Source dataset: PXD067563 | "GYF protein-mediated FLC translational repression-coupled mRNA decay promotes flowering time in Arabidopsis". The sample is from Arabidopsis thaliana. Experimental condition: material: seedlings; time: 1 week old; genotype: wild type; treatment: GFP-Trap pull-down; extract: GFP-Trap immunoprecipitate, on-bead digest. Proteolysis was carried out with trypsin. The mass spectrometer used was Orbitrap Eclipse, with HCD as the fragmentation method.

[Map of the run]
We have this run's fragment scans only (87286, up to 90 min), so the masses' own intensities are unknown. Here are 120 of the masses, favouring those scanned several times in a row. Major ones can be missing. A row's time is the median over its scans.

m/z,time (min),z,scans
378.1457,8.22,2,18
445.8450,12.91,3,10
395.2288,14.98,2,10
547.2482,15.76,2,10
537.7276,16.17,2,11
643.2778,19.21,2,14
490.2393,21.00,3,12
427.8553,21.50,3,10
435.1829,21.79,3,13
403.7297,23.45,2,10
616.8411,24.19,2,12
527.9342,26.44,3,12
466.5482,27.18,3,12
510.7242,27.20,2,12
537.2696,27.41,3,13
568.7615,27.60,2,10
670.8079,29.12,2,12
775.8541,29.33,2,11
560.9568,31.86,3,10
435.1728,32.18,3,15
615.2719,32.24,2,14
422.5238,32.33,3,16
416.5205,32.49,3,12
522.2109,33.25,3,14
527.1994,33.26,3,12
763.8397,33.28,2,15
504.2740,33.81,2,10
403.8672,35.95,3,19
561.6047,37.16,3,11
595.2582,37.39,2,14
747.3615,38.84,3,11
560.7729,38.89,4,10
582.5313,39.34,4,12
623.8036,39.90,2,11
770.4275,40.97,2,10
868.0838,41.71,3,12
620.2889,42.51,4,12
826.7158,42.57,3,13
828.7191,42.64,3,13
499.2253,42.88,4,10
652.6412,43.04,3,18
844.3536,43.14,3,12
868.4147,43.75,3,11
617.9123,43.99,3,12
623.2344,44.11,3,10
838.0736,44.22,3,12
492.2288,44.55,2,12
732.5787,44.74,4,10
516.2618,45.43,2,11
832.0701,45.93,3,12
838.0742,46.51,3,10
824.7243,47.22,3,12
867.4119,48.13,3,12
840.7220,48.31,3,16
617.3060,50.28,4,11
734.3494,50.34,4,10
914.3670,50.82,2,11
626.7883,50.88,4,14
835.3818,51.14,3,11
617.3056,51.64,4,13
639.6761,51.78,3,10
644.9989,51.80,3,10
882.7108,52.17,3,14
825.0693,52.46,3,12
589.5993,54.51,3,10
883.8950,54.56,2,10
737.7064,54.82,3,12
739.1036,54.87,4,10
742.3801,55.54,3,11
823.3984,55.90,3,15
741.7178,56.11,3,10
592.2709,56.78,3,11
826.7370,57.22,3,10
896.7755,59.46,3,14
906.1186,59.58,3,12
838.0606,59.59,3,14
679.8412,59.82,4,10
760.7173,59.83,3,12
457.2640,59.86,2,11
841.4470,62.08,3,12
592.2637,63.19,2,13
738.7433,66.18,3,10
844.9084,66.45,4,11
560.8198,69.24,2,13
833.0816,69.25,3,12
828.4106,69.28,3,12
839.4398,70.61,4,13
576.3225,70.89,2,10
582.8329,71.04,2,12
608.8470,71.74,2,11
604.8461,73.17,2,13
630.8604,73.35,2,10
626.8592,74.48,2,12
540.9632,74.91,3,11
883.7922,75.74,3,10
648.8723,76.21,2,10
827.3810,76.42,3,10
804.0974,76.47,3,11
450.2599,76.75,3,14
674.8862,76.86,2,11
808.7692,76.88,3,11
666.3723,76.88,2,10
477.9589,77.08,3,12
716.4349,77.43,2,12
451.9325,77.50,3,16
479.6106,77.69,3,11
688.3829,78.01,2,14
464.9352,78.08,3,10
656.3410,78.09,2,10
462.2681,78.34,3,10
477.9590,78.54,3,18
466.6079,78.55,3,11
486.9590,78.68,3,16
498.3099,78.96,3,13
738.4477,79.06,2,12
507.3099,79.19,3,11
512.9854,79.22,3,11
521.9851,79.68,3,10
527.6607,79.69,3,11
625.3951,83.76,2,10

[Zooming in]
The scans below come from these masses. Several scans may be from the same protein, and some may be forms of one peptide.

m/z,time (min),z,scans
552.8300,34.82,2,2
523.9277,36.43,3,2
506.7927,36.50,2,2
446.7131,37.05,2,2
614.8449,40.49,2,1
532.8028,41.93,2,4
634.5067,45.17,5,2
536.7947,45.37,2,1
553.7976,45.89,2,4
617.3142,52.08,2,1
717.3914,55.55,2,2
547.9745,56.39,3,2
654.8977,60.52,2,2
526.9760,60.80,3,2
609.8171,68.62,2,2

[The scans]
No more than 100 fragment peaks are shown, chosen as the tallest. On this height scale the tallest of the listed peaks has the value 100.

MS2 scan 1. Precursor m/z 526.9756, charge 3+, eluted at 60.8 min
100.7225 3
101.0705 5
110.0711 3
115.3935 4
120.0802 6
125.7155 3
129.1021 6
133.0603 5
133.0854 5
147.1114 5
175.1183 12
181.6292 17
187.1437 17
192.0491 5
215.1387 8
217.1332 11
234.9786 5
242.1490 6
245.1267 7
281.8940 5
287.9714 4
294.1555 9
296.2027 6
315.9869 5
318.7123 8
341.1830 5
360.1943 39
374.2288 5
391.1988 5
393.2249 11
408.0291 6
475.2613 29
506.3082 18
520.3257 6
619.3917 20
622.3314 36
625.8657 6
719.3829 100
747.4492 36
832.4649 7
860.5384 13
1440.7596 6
ID: VGHVLLQLPFATQR (99%)
From: Outer envelope protein 64, chloroplastic (OEP64, Q9LVH5)
Annotation: 101.0705 = immonium Q; 110.0711 = immonium H; 120.0802 = immonium F; 129.1021 = a2+; 175.1183 = y1+; 217.1332 = internal PF-CO; 242.1490 = internal LQ; 245.1267 = internal PF; 294.1555 = b3+; 360.1943 = y6++; 374.2288 = b7++; 393.2249 = b4+; 475.2613 = y4+; 506.3082 = b5+; 619.3917 = b6+; 622.3314 = y5+; 719.3829 = y6+; 747.4492 = b7+; 832.4649 = y7+; 860.5384 = b8+

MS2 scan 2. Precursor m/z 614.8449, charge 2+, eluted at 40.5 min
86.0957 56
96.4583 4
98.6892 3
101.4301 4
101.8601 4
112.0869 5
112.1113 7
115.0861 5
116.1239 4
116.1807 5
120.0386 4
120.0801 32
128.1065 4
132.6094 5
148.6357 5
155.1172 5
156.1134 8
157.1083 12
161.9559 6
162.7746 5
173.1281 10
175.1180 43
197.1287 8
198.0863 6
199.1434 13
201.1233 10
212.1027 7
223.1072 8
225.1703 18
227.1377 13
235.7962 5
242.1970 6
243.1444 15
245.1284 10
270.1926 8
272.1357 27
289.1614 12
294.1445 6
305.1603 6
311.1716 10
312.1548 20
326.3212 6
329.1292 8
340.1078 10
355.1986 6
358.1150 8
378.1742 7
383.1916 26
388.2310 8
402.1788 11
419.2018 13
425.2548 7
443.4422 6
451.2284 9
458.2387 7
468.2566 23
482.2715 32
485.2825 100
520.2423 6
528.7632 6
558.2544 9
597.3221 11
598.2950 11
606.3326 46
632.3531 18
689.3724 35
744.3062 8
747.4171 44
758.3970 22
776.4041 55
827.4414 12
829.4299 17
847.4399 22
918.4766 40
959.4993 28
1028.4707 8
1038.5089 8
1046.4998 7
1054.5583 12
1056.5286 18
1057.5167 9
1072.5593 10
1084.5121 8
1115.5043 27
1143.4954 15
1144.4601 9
ID: RIPDMTIINR (99%)
From: UDP-D-apiose/UDP-D-xylose synthase 1 (AXS1, Q9ZUY6) (or a close relative)
Annotation: 86.0957 = immonium L/I; 112.0869 = immonium R-NH3; 157.1083 = y1-H2O+; 175.1180 = y1+; 242.1970 = a2+; 270.1926 = b2+; 272.1357 = y2-NH3+; 289.1614 = y2+; 482.2715 = b4+; 558.2544 = internal PDMTI; 606.3326 = prec-NH3++; 747.4171 = y6+; 827.4414 = b7+; 959.4993 = y8+; 1054.5583 = b9+

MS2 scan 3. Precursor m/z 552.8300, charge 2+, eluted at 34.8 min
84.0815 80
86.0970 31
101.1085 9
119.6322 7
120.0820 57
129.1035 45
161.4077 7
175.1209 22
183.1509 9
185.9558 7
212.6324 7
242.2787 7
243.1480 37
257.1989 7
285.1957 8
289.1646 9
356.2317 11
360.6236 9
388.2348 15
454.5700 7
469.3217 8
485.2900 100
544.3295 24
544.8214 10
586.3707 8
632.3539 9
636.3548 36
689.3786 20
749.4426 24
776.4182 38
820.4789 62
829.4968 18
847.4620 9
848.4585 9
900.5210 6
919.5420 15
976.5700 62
ID: KGVAINFVTR (99%)
From: Eukaryotic initiation factor 4A-1 (EIF4A1, P41376)
Annotation: 84.0815 = immonium K-NH3; 86.0970 = immonium L/I; 101.1085 = a1+; 120.0820 = immonium F; 175.1209 = y1+; 257.1989 = a3+; 285.1957 = b3+; 356.2317 = b4+; 469.3217 = b5+; 544.3295 = prec-NH3++; 636.3548 = y5+; 749.4426 = y6+; 820.4789 = y7+; 829.4968 = b8+; 919.5420 = y8+; 976.5700 = y9+

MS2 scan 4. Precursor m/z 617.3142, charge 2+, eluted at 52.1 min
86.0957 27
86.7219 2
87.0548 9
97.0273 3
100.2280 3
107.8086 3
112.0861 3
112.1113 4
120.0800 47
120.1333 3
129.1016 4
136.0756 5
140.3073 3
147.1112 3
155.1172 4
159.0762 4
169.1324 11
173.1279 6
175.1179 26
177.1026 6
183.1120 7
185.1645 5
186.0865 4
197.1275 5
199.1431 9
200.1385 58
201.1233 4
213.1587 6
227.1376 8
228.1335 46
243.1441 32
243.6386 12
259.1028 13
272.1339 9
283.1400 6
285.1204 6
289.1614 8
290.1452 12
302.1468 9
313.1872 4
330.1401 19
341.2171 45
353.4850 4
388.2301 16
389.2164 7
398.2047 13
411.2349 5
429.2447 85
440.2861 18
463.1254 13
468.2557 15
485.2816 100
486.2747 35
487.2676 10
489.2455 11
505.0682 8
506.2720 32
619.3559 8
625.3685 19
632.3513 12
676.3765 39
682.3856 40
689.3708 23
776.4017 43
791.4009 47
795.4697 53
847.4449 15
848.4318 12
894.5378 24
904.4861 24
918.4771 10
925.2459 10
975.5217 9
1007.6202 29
ID: GSNALDGLPSFR (99%)
From: UDP-glycosyltransferase 85A1 (UGT85A1, Q9SK82)
Annotation: 86.0957 = immonium L/I; 87.0548 = immonium N; 112.0861 = immonium R-NH3; 120.0800 = immonium F; 175.1179 = y1+; 259.1028 = b3+; 302.1468 = a4+; 330.1401 = b4+; 489.2455 = y4-NH3+; 506.2720 = y4+; 619.3559 = y5+; 676.3765 = y6+; 791.4009 = y7+; 904.4861 = y8+; 975.5217 = y9+
Another precursor seems to contribute: NILVIGPVPGQK/2 at m/z 617.88, with 147.1112 = y1+; 228.1335 = b2+; 341.2171 = b3+; 429.2447 = y4+; 440.2861 = b4+; 625.3685 = y6+; 682.3856 = y7+; 795.4697 = y8+; 894.5378 = y9+; 1007.6202 = y10+

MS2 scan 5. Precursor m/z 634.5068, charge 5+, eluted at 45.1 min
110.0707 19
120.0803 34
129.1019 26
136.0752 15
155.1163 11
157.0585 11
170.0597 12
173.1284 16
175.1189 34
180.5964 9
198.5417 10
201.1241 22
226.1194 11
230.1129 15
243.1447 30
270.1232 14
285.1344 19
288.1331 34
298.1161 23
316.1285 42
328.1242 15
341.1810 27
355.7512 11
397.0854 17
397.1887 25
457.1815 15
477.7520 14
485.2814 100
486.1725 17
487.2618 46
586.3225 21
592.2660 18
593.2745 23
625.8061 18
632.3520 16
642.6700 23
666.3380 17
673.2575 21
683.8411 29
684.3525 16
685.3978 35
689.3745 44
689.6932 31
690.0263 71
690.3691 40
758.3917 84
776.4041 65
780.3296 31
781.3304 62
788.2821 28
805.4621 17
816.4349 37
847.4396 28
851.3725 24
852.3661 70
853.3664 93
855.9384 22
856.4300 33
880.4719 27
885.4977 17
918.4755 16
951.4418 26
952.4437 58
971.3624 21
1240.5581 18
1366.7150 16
ID: HFDGSEDNSLAATLSEKPSQTHMVVPSQR (90%)
From: Trifunctional UDP-glucose 4,6-dehydratase/UDP-4-keto-6-deoxy-D-glucose 3,5-epimerase/UDP-4-keto-L-rhamnose-reductase RHM1 (RHM1, Q9SYM5)
Annotation: 110.0707 = immonium H; 120.0803 = immonium F; 175.1189 = y1+; 285.1344 = b2+; 328.1242 = b6-H2O++; 457.1815 = b4+; 486.1725 = b9-H2O++; 487.2618 = y4+; 586.3225 = y5+; 673.2575 = b6+; 683.8411 = y12++; 685.3978 = y6+; 689.6932 = y19+++; 690.0263 = y19+++ 13C; 788.2821 = b7+; 816.4349 = y7+; 855.9384 = y15++

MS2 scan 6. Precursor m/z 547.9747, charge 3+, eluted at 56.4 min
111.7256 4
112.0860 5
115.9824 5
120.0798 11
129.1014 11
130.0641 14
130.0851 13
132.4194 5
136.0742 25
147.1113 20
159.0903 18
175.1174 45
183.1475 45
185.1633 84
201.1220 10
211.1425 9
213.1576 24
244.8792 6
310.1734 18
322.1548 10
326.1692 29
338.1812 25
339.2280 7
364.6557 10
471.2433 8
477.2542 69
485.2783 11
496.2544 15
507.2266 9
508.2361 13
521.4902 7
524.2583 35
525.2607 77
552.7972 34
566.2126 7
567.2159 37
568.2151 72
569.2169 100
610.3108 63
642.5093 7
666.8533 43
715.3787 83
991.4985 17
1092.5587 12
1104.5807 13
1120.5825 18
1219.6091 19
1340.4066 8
ID: LVPLDLGNRPAWYK (99%)
From: Glutathione S-transferase L3 (GSTL3, Q9LZ06)
Annotation: 112.0860 = immonium R-NH3; 129.1014 = y1-H2O+; 130.0851 = y1-NH3+; 136.0742 = immonium Y; 147.1113 = y1+; 159.0903 = immonium W; 185.1633 = a2+; 213.1576 = b2+; 310.1734 = y2+; 326.1692 = internal PLD; 477.2542 = y12+++; 496.2544 = y3+; 552.7972 = y9++; 610.3108 = y10++; 666.8533 = y11++; 715.3787 = y12++; 991.4985 = y8+; 1104.5807 = y9+; 1219.6091 = y10+

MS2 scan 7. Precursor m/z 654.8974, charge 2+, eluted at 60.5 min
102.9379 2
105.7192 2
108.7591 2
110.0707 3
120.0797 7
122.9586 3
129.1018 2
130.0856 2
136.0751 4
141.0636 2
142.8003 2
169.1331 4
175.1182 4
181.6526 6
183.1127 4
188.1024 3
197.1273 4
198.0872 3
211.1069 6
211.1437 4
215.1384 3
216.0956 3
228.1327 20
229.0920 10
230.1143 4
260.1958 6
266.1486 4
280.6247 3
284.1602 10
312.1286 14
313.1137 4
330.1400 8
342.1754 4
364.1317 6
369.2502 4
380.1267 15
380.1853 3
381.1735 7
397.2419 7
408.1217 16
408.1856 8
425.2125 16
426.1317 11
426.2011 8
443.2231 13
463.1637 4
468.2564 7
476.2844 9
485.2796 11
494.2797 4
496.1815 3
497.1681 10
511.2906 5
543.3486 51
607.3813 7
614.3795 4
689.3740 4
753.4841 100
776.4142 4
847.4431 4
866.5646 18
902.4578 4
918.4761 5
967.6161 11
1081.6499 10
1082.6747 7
ID: INNTLPLPSVLK (99%)
From: Pyrophosphate--fructose 6-phosphate 1-phosphotransferase subunit beta 1 (PFP-BETA1, Q8W4M5)
Annotation: 129.1018 = y1-H2O+; 130.0856 = y1-NH3+; 188.1024 = internal NT-CO; 197.1273 = internal TL-H2O; 198.0872 = internal NT-H2O; 211.1069 = b2-NH3+; 211.1437 = internal LP; 215.1384 = internal TL; 216.0956 = internal NT; 228.1327 = b2+; 229.0920 = internal NN; 260.1958 = y2+; 266.1486 = internal PSV-H2O; 284.1602 = internal PSV; 312.1286 = internal NNT-H2O; 330.1400 = internal NNT; 342.1754 = b3+; 397.2419 = internal LPSV; 425.2125 = b4-H2O+; 426.2011 = b4-NH3+; 443.2231 = b4+; 543.3486 = y5+; 607.3813 = internal PLPSVL; 753.4841 = y7+; 866.5646 = y8+; 967.6161 = y9+; 1081.6499 = y10+

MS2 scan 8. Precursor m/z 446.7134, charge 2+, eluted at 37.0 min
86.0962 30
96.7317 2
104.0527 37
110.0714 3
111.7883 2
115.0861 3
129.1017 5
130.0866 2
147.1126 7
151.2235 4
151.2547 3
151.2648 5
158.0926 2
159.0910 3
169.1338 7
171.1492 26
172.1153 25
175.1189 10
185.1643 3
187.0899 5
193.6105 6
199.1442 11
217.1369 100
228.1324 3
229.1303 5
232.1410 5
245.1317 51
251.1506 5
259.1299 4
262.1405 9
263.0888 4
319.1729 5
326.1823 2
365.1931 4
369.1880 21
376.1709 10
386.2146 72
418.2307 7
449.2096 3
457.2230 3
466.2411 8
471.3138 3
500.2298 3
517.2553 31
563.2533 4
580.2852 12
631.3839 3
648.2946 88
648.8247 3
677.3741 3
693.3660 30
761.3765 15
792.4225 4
ID: MLMMPGGR (99%)
From: Trifunctional UDP-glucose 4,6-dehydratase/UDP-4-keto-6-deoxy-D-glucose 3,5-epimerase/UDP-4-keto-L-rhamnose-reductase RHM1 (RHM1, Q9SYM5) (or a close relative)
Annotation: 86.0962 = immonium L/I; 104.0527 = immonium M; 158.0926 = y1-NH3+; 175.1189 = y1+; 193.6105 = y4++; 217.1369 = a2+; 232.1410 = y2+; 245.1317 = b2+; 259.1299 = y5++; 263.0888 = internal MM; 369.1880 = y4-NH3+; 376.1709 = b3+; 386.2146 = y4+; 500.2298 = y5-NH3+; 517.2553 = y5+; 648.2946 = y6+; 761.3765 = y7+

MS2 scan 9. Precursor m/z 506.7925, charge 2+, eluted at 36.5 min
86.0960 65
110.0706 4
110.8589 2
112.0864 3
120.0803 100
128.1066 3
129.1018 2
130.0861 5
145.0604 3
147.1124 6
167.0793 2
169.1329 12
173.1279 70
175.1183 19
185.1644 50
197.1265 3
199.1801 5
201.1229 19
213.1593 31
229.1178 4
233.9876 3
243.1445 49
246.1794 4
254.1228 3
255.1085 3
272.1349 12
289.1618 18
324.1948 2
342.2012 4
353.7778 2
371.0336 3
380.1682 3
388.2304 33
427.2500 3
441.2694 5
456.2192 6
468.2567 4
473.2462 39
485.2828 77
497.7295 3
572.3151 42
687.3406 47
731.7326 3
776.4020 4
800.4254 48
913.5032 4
ID: VLIDVPNSR (99%)
From: Peptidase A1 domain-containing protein (At3g54400, A0A384KZH7)
Annotation: 86.0960 = immonium L/I; 112.0864 = immonium R-NH3; 169.1329 = internal VP-CO; 175.1183 = y1+; 185.1644 = a2+; 197.1265 = internal VP; 201.1229 = internal ID-CO; 213.1593 = b2+; 229.1178 = internal ID; 342.2012 = internal LID; 441.2694 = b4+; 456.2192 = y4-NH3+; 473.2462 = y4+; 572.3151 = y5+; 687.3406 = y6+; 800.4254 = y7+; 913.5032 = y8+

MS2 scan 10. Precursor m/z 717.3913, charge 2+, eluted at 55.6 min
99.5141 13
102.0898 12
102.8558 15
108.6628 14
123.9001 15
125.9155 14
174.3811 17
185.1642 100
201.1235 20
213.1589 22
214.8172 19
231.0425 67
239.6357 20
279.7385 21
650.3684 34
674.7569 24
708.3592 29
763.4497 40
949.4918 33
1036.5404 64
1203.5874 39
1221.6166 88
ID: VIGQSADLFSLQR (90%)
From: hypothetical protein (AN1_LOCUS8576, A0A5S9X0A3)
Annotation: 185.1642 = a2+; 201.1235 = internal SL; 213.1589 = b2+; 650.3684 = y5+; 763.4497 = y6+; 949.4918 = y8+; 1036.5404 = y9+; 1221.6166 = y11+

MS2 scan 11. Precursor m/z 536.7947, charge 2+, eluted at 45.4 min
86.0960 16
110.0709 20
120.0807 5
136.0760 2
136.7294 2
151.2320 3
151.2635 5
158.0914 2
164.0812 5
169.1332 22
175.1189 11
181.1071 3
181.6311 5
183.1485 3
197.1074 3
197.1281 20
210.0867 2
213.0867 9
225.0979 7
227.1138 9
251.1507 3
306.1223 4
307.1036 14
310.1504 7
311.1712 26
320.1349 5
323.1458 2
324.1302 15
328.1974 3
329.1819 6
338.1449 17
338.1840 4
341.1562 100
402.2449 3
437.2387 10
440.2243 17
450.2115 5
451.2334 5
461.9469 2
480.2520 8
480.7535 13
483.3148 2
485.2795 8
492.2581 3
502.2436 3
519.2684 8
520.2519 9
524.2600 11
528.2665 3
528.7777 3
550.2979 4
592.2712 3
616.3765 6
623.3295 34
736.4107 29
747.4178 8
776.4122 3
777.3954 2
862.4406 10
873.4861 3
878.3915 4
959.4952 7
Compared with scan 2, the neutral mass is about 156.10 Da lighter. Recurring here: that scan's y1+, y6+ and y8+.
ID: IPDMTIINR (90%)
From: UDP-D-apiose/UDP-D-xylose synthase 1 (AXS1, Q9ZUY6) (or a close relative)
Annotation: 86.0960 = immonium L/I; 158.0914 = y1-NH3+; 175.1189 = y1+; 183.1485 = a2+; 402.2449 = y3+; 480.2520 = y8++; 616.3765 = y5+; 747.4178 = y6+; 862.4406 = y7+; 959.4952 = y8+

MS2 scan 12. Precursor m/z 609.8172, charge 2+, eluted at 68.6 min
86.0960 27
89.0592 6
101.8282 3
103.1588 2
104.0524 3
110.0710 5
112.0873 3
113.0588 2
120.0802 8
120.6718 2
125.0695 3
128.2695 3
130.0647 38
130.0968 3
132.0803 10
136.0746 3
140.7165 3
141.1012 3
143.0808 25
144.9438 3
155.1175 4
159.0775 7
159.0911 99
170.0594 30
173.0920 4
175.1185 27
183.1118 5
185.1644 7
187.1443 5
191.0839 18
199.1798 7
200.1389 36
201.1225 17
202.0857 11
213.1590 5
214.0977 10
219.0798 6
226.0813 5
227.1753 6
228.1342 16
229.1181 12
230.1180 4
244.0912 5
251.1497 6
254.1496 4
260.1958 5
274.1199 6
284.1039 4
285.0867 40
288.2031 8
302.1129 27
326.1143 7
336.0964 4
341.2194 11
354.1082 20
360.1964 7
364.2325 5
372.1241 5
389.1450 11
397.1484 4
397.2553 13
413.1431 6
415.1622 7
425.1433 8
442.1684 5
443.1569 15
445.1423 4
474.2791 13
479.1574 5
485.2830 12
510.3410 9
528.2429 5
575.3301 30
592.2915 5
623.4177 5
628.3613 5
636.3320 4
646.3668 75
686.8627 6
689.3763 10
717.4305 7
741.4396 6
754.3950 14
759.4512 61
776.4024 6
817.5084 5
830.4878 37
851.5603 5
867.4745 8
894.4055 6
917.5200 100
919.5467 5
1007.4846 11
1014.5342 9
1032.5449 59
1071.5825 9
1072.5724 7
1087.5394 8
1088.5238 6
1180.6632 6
ID: WDSALATWLR (99%)
From: Nucleoside diphosphate kinase II, chloroplastic (NDPK2, O64903)
Annotation: 86.0960 = immonium L/I; 112.0873 = immonium R-NH3; 159.0775 = internal SA; 159.0911 = immonium W; 173.0920 = internal AT; 175.1185 = y1+; 274.1199 = a2+; 284.1039 = b2-H2O+; 288.2031 = y2+; 302.1129 = b2+; 389.1450 = b3+; 442.1684 = b4-H2O+; 474.2791 = y3+; 575.3301 = y4+; 628.3613 = y5-H2O+; 646.3668 = y5+; 741.4396 = y6-H2O+; 759.4512 = y6+; 830.4878 = y7+; 917.5200 = y8+; 1014.5342 = y9-H2O+; 1032.5449 = y9+
Another precursor seems to contribute: NILITGAAGFIASHVANR/3 at m/z 609.01, with 228.1342 = b2+; 341.2194 = b3+; 360.1964 = y3+; 754.3950 = y7+; 867.4745 = y8+

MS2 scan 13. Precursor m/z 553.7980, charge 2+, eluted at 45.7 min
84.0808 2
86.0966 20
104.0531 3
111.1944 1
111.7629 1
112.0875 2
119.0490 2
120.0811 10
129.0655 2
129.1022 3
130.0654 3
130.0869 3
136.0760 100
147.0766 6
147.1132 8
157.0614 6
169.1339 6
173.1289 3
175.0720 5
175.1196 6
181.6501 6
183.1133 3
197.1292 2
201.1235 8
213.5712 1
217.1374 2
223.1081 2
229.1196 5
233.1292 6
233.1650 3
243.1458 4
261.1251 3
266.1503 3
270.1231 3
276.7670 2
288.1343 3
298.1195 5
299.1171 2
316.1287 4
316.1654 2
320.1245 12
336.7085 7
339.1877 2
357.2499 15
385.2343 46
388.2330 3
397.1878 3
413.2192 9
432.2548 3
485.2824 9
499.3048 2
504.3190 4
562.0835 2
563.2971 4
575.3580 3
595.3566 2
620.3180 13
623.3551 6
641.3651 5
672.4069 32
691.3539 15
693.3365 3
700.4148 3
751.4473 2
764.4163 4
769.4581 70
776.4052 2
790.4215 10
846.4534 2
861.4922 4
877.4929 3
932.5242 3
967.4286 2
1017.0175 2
ID: SSYPPAFPLK (99%)
From: Glyoxylate/succinic semialdehyde reductase 1 (GLYR1, Q9LSV0)
Annotation: 84.0808 = immonium K-NH3; 86.0966 = immonium L/I; 120.0811 = immonium F; 129.1022 = y1-H2O+; 130.0869 = y1-NH3+; 136.0760 = immonium Y; 147.0766 = a2+; 147.1132 = y1+; 157.0614 = b2-H2O+; 175.0720 = b2+; 233.1292 = internal YP-CO; 261.1251 = internal YP; 266.1503 = internal PPA; 316.1654 = internal PAF; 320.1245 = b3-H2O+; 336.7085 = y6++; 357.2499 = y3+; 385.2343 = y7++; 413.2192 = internal PPAF; 504.3190 = y4+; 575.3580 = y5+; 623.3551 = internal PPAFPL; 672.4069 = y6+; 769.4581 = y7+; 932.5242 = y8+

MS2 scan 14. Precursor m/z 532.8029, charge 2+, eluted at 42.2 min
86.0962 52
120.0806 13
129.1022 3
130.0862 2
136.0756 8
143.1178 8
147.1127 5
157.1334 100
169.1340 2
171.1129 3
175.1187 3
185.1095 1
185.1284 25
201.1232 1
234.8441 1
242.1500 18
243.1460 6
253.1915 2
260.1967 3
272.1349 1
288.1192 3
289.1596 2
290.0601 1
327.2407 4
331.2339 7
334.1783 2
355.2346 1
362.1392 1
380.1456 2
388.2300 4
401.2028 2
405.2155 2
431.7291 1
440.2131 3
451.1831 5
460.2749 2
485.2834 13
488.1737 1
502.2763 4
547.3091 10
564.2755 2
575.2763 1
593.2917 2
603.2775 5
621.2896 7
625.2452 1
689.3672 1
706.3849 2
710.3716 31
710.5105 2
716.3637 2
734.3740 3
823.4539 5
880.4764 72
ID: AIGLYSEAIK (99%)
From: Outer envelope protein 64, chloroplastic (OEP64, Q9LVH5)
Annotation: 86.0962 = immonium L/I; 129.1022 = y1-H2O+; 130.0862 = y1-NH3+; 136.0756 = immonium Y; 143.1178 = internal IG-CO; 147.1127 = y1+; 157.1334 = a2+; 171.1129 = internal IG; 185.1284 = b2+; 242.1500 = b3+; 260.1967 = y2+; 288.1192 = internal SEA; 327.2407 = a4+; 331.2339 = y3+; 334.1783 = internal GLY; 355.2346 = b4+; 380.1456 = internal YSE; 401.2028 = internal SEAI; 451.1831 = internal YSEA; 460.2749 = y4+; 547.3091 = y5+; 710.3716 = y6+; 716.3637 = b7-H2O+; 734.3740 = b7+; 823.4539 = y7+; 880.4764 = y8+

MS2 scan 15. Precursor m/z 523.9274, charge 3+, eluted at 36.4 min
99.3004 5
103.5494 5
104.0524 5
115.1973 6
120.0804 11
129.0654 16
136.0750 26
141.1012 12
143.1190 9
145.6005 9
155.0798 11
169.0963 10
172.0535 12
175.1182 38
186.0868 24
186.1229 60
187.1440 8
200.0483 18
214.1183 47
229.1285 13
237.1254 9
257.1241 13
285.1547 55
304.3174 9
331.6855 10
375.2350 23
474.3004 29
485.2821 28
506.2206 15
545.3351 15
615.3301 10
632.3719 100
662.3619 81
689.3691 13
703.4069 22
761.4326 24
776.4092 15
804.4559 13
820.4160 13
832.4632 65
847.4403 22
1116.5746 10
ID: AGGAYTMNTASAVTVR (99%)
From: Large ribosomal subunit protein eL43z (RPL37AB, Q9SRK6) (or a close relative)
Annotation: 104.0524 = immonium M; 129.0654 = b2+; 136.0750 = immonium Y; 175.1182 = y1+; 186.0868 = b3+; 229.1285 = a4+; 257.1241 = b4+; 375.2350 = y3+; 474.3004 = y4+; 545.3351 = y5+; 632.3719 = y6+; 703.4069 = y7+; 804.4559 = y8+

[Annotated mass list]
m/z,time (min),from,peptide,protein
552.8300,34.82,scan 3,KGVAINFVTR,EIF4A1
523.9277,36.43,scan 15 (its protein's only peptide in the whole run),AGGAYTMNTASAVTVR,RPL37AB (or a close relative) (rests on one peptide)
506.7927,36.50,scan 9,VLIDVPNSR,Peptidase A1 domain-containing protein (A0A384KZH7)
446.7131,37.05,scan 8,MLMMPGGR,RHM1 (or a close relative)
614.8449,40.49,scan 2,RIPDMTIINR,AXS1 (or a close relative)
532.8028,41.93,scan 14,AIGLYSEAIK,OEP64
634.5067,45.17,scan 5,HFDGSEDNSLAATLSEKPSQTHMVVPSQR,RHM1
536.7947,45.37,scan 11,IPDMTIINR,AXS1 (or a close relative)
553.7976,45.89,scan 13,SSYPPAFPLK,GLYR1
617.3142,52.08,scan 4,GSNALDGLPSFR,UGT85A1
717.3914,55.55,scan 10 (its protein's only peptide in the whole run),VIGQSADLFSLQR,hypothetical protein (A0A5S9X0A3) (rests on one peptide)
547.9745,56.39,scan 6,LVPLDLGNRPAWYK,GSTL3
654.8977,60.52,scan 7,INNTLPLPSVLK,PFP-BETA1
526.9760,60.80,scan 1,VGHVLLQLPFATQR,OEP64
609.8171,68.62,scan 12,WDSALATWLR,NDPK2

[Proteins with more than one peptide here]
- Scans 1 and 14: 2 peptides of Outer envelope protein 64, chloroplastic (OEP64, Q9LVH5). These scans cover residues 215-228 and 493-502 of its 589 residues.
- Scans 2 and 11: 2 peptides of UDP-D-apiose/UDP-D-xylose synthase 1 (AXS1, Q9ZUY6). These scans cover residues 341-350 of its 389 residues. Each could also come from a close relative.
- Scans 5 and 8: 2 peptides of Trifunctional UDP-glucose 4,6-dehydratase/UDP-4-keto-6-deoxy-D-glucose 3,5-epimerase/UDP-4-keto-L-rhamnose-reductase RHM1 (RHM1, Q9SYM5). These scans cover residues 339-375 of its 669 residues. 1 of the peptides could also come from a close relative.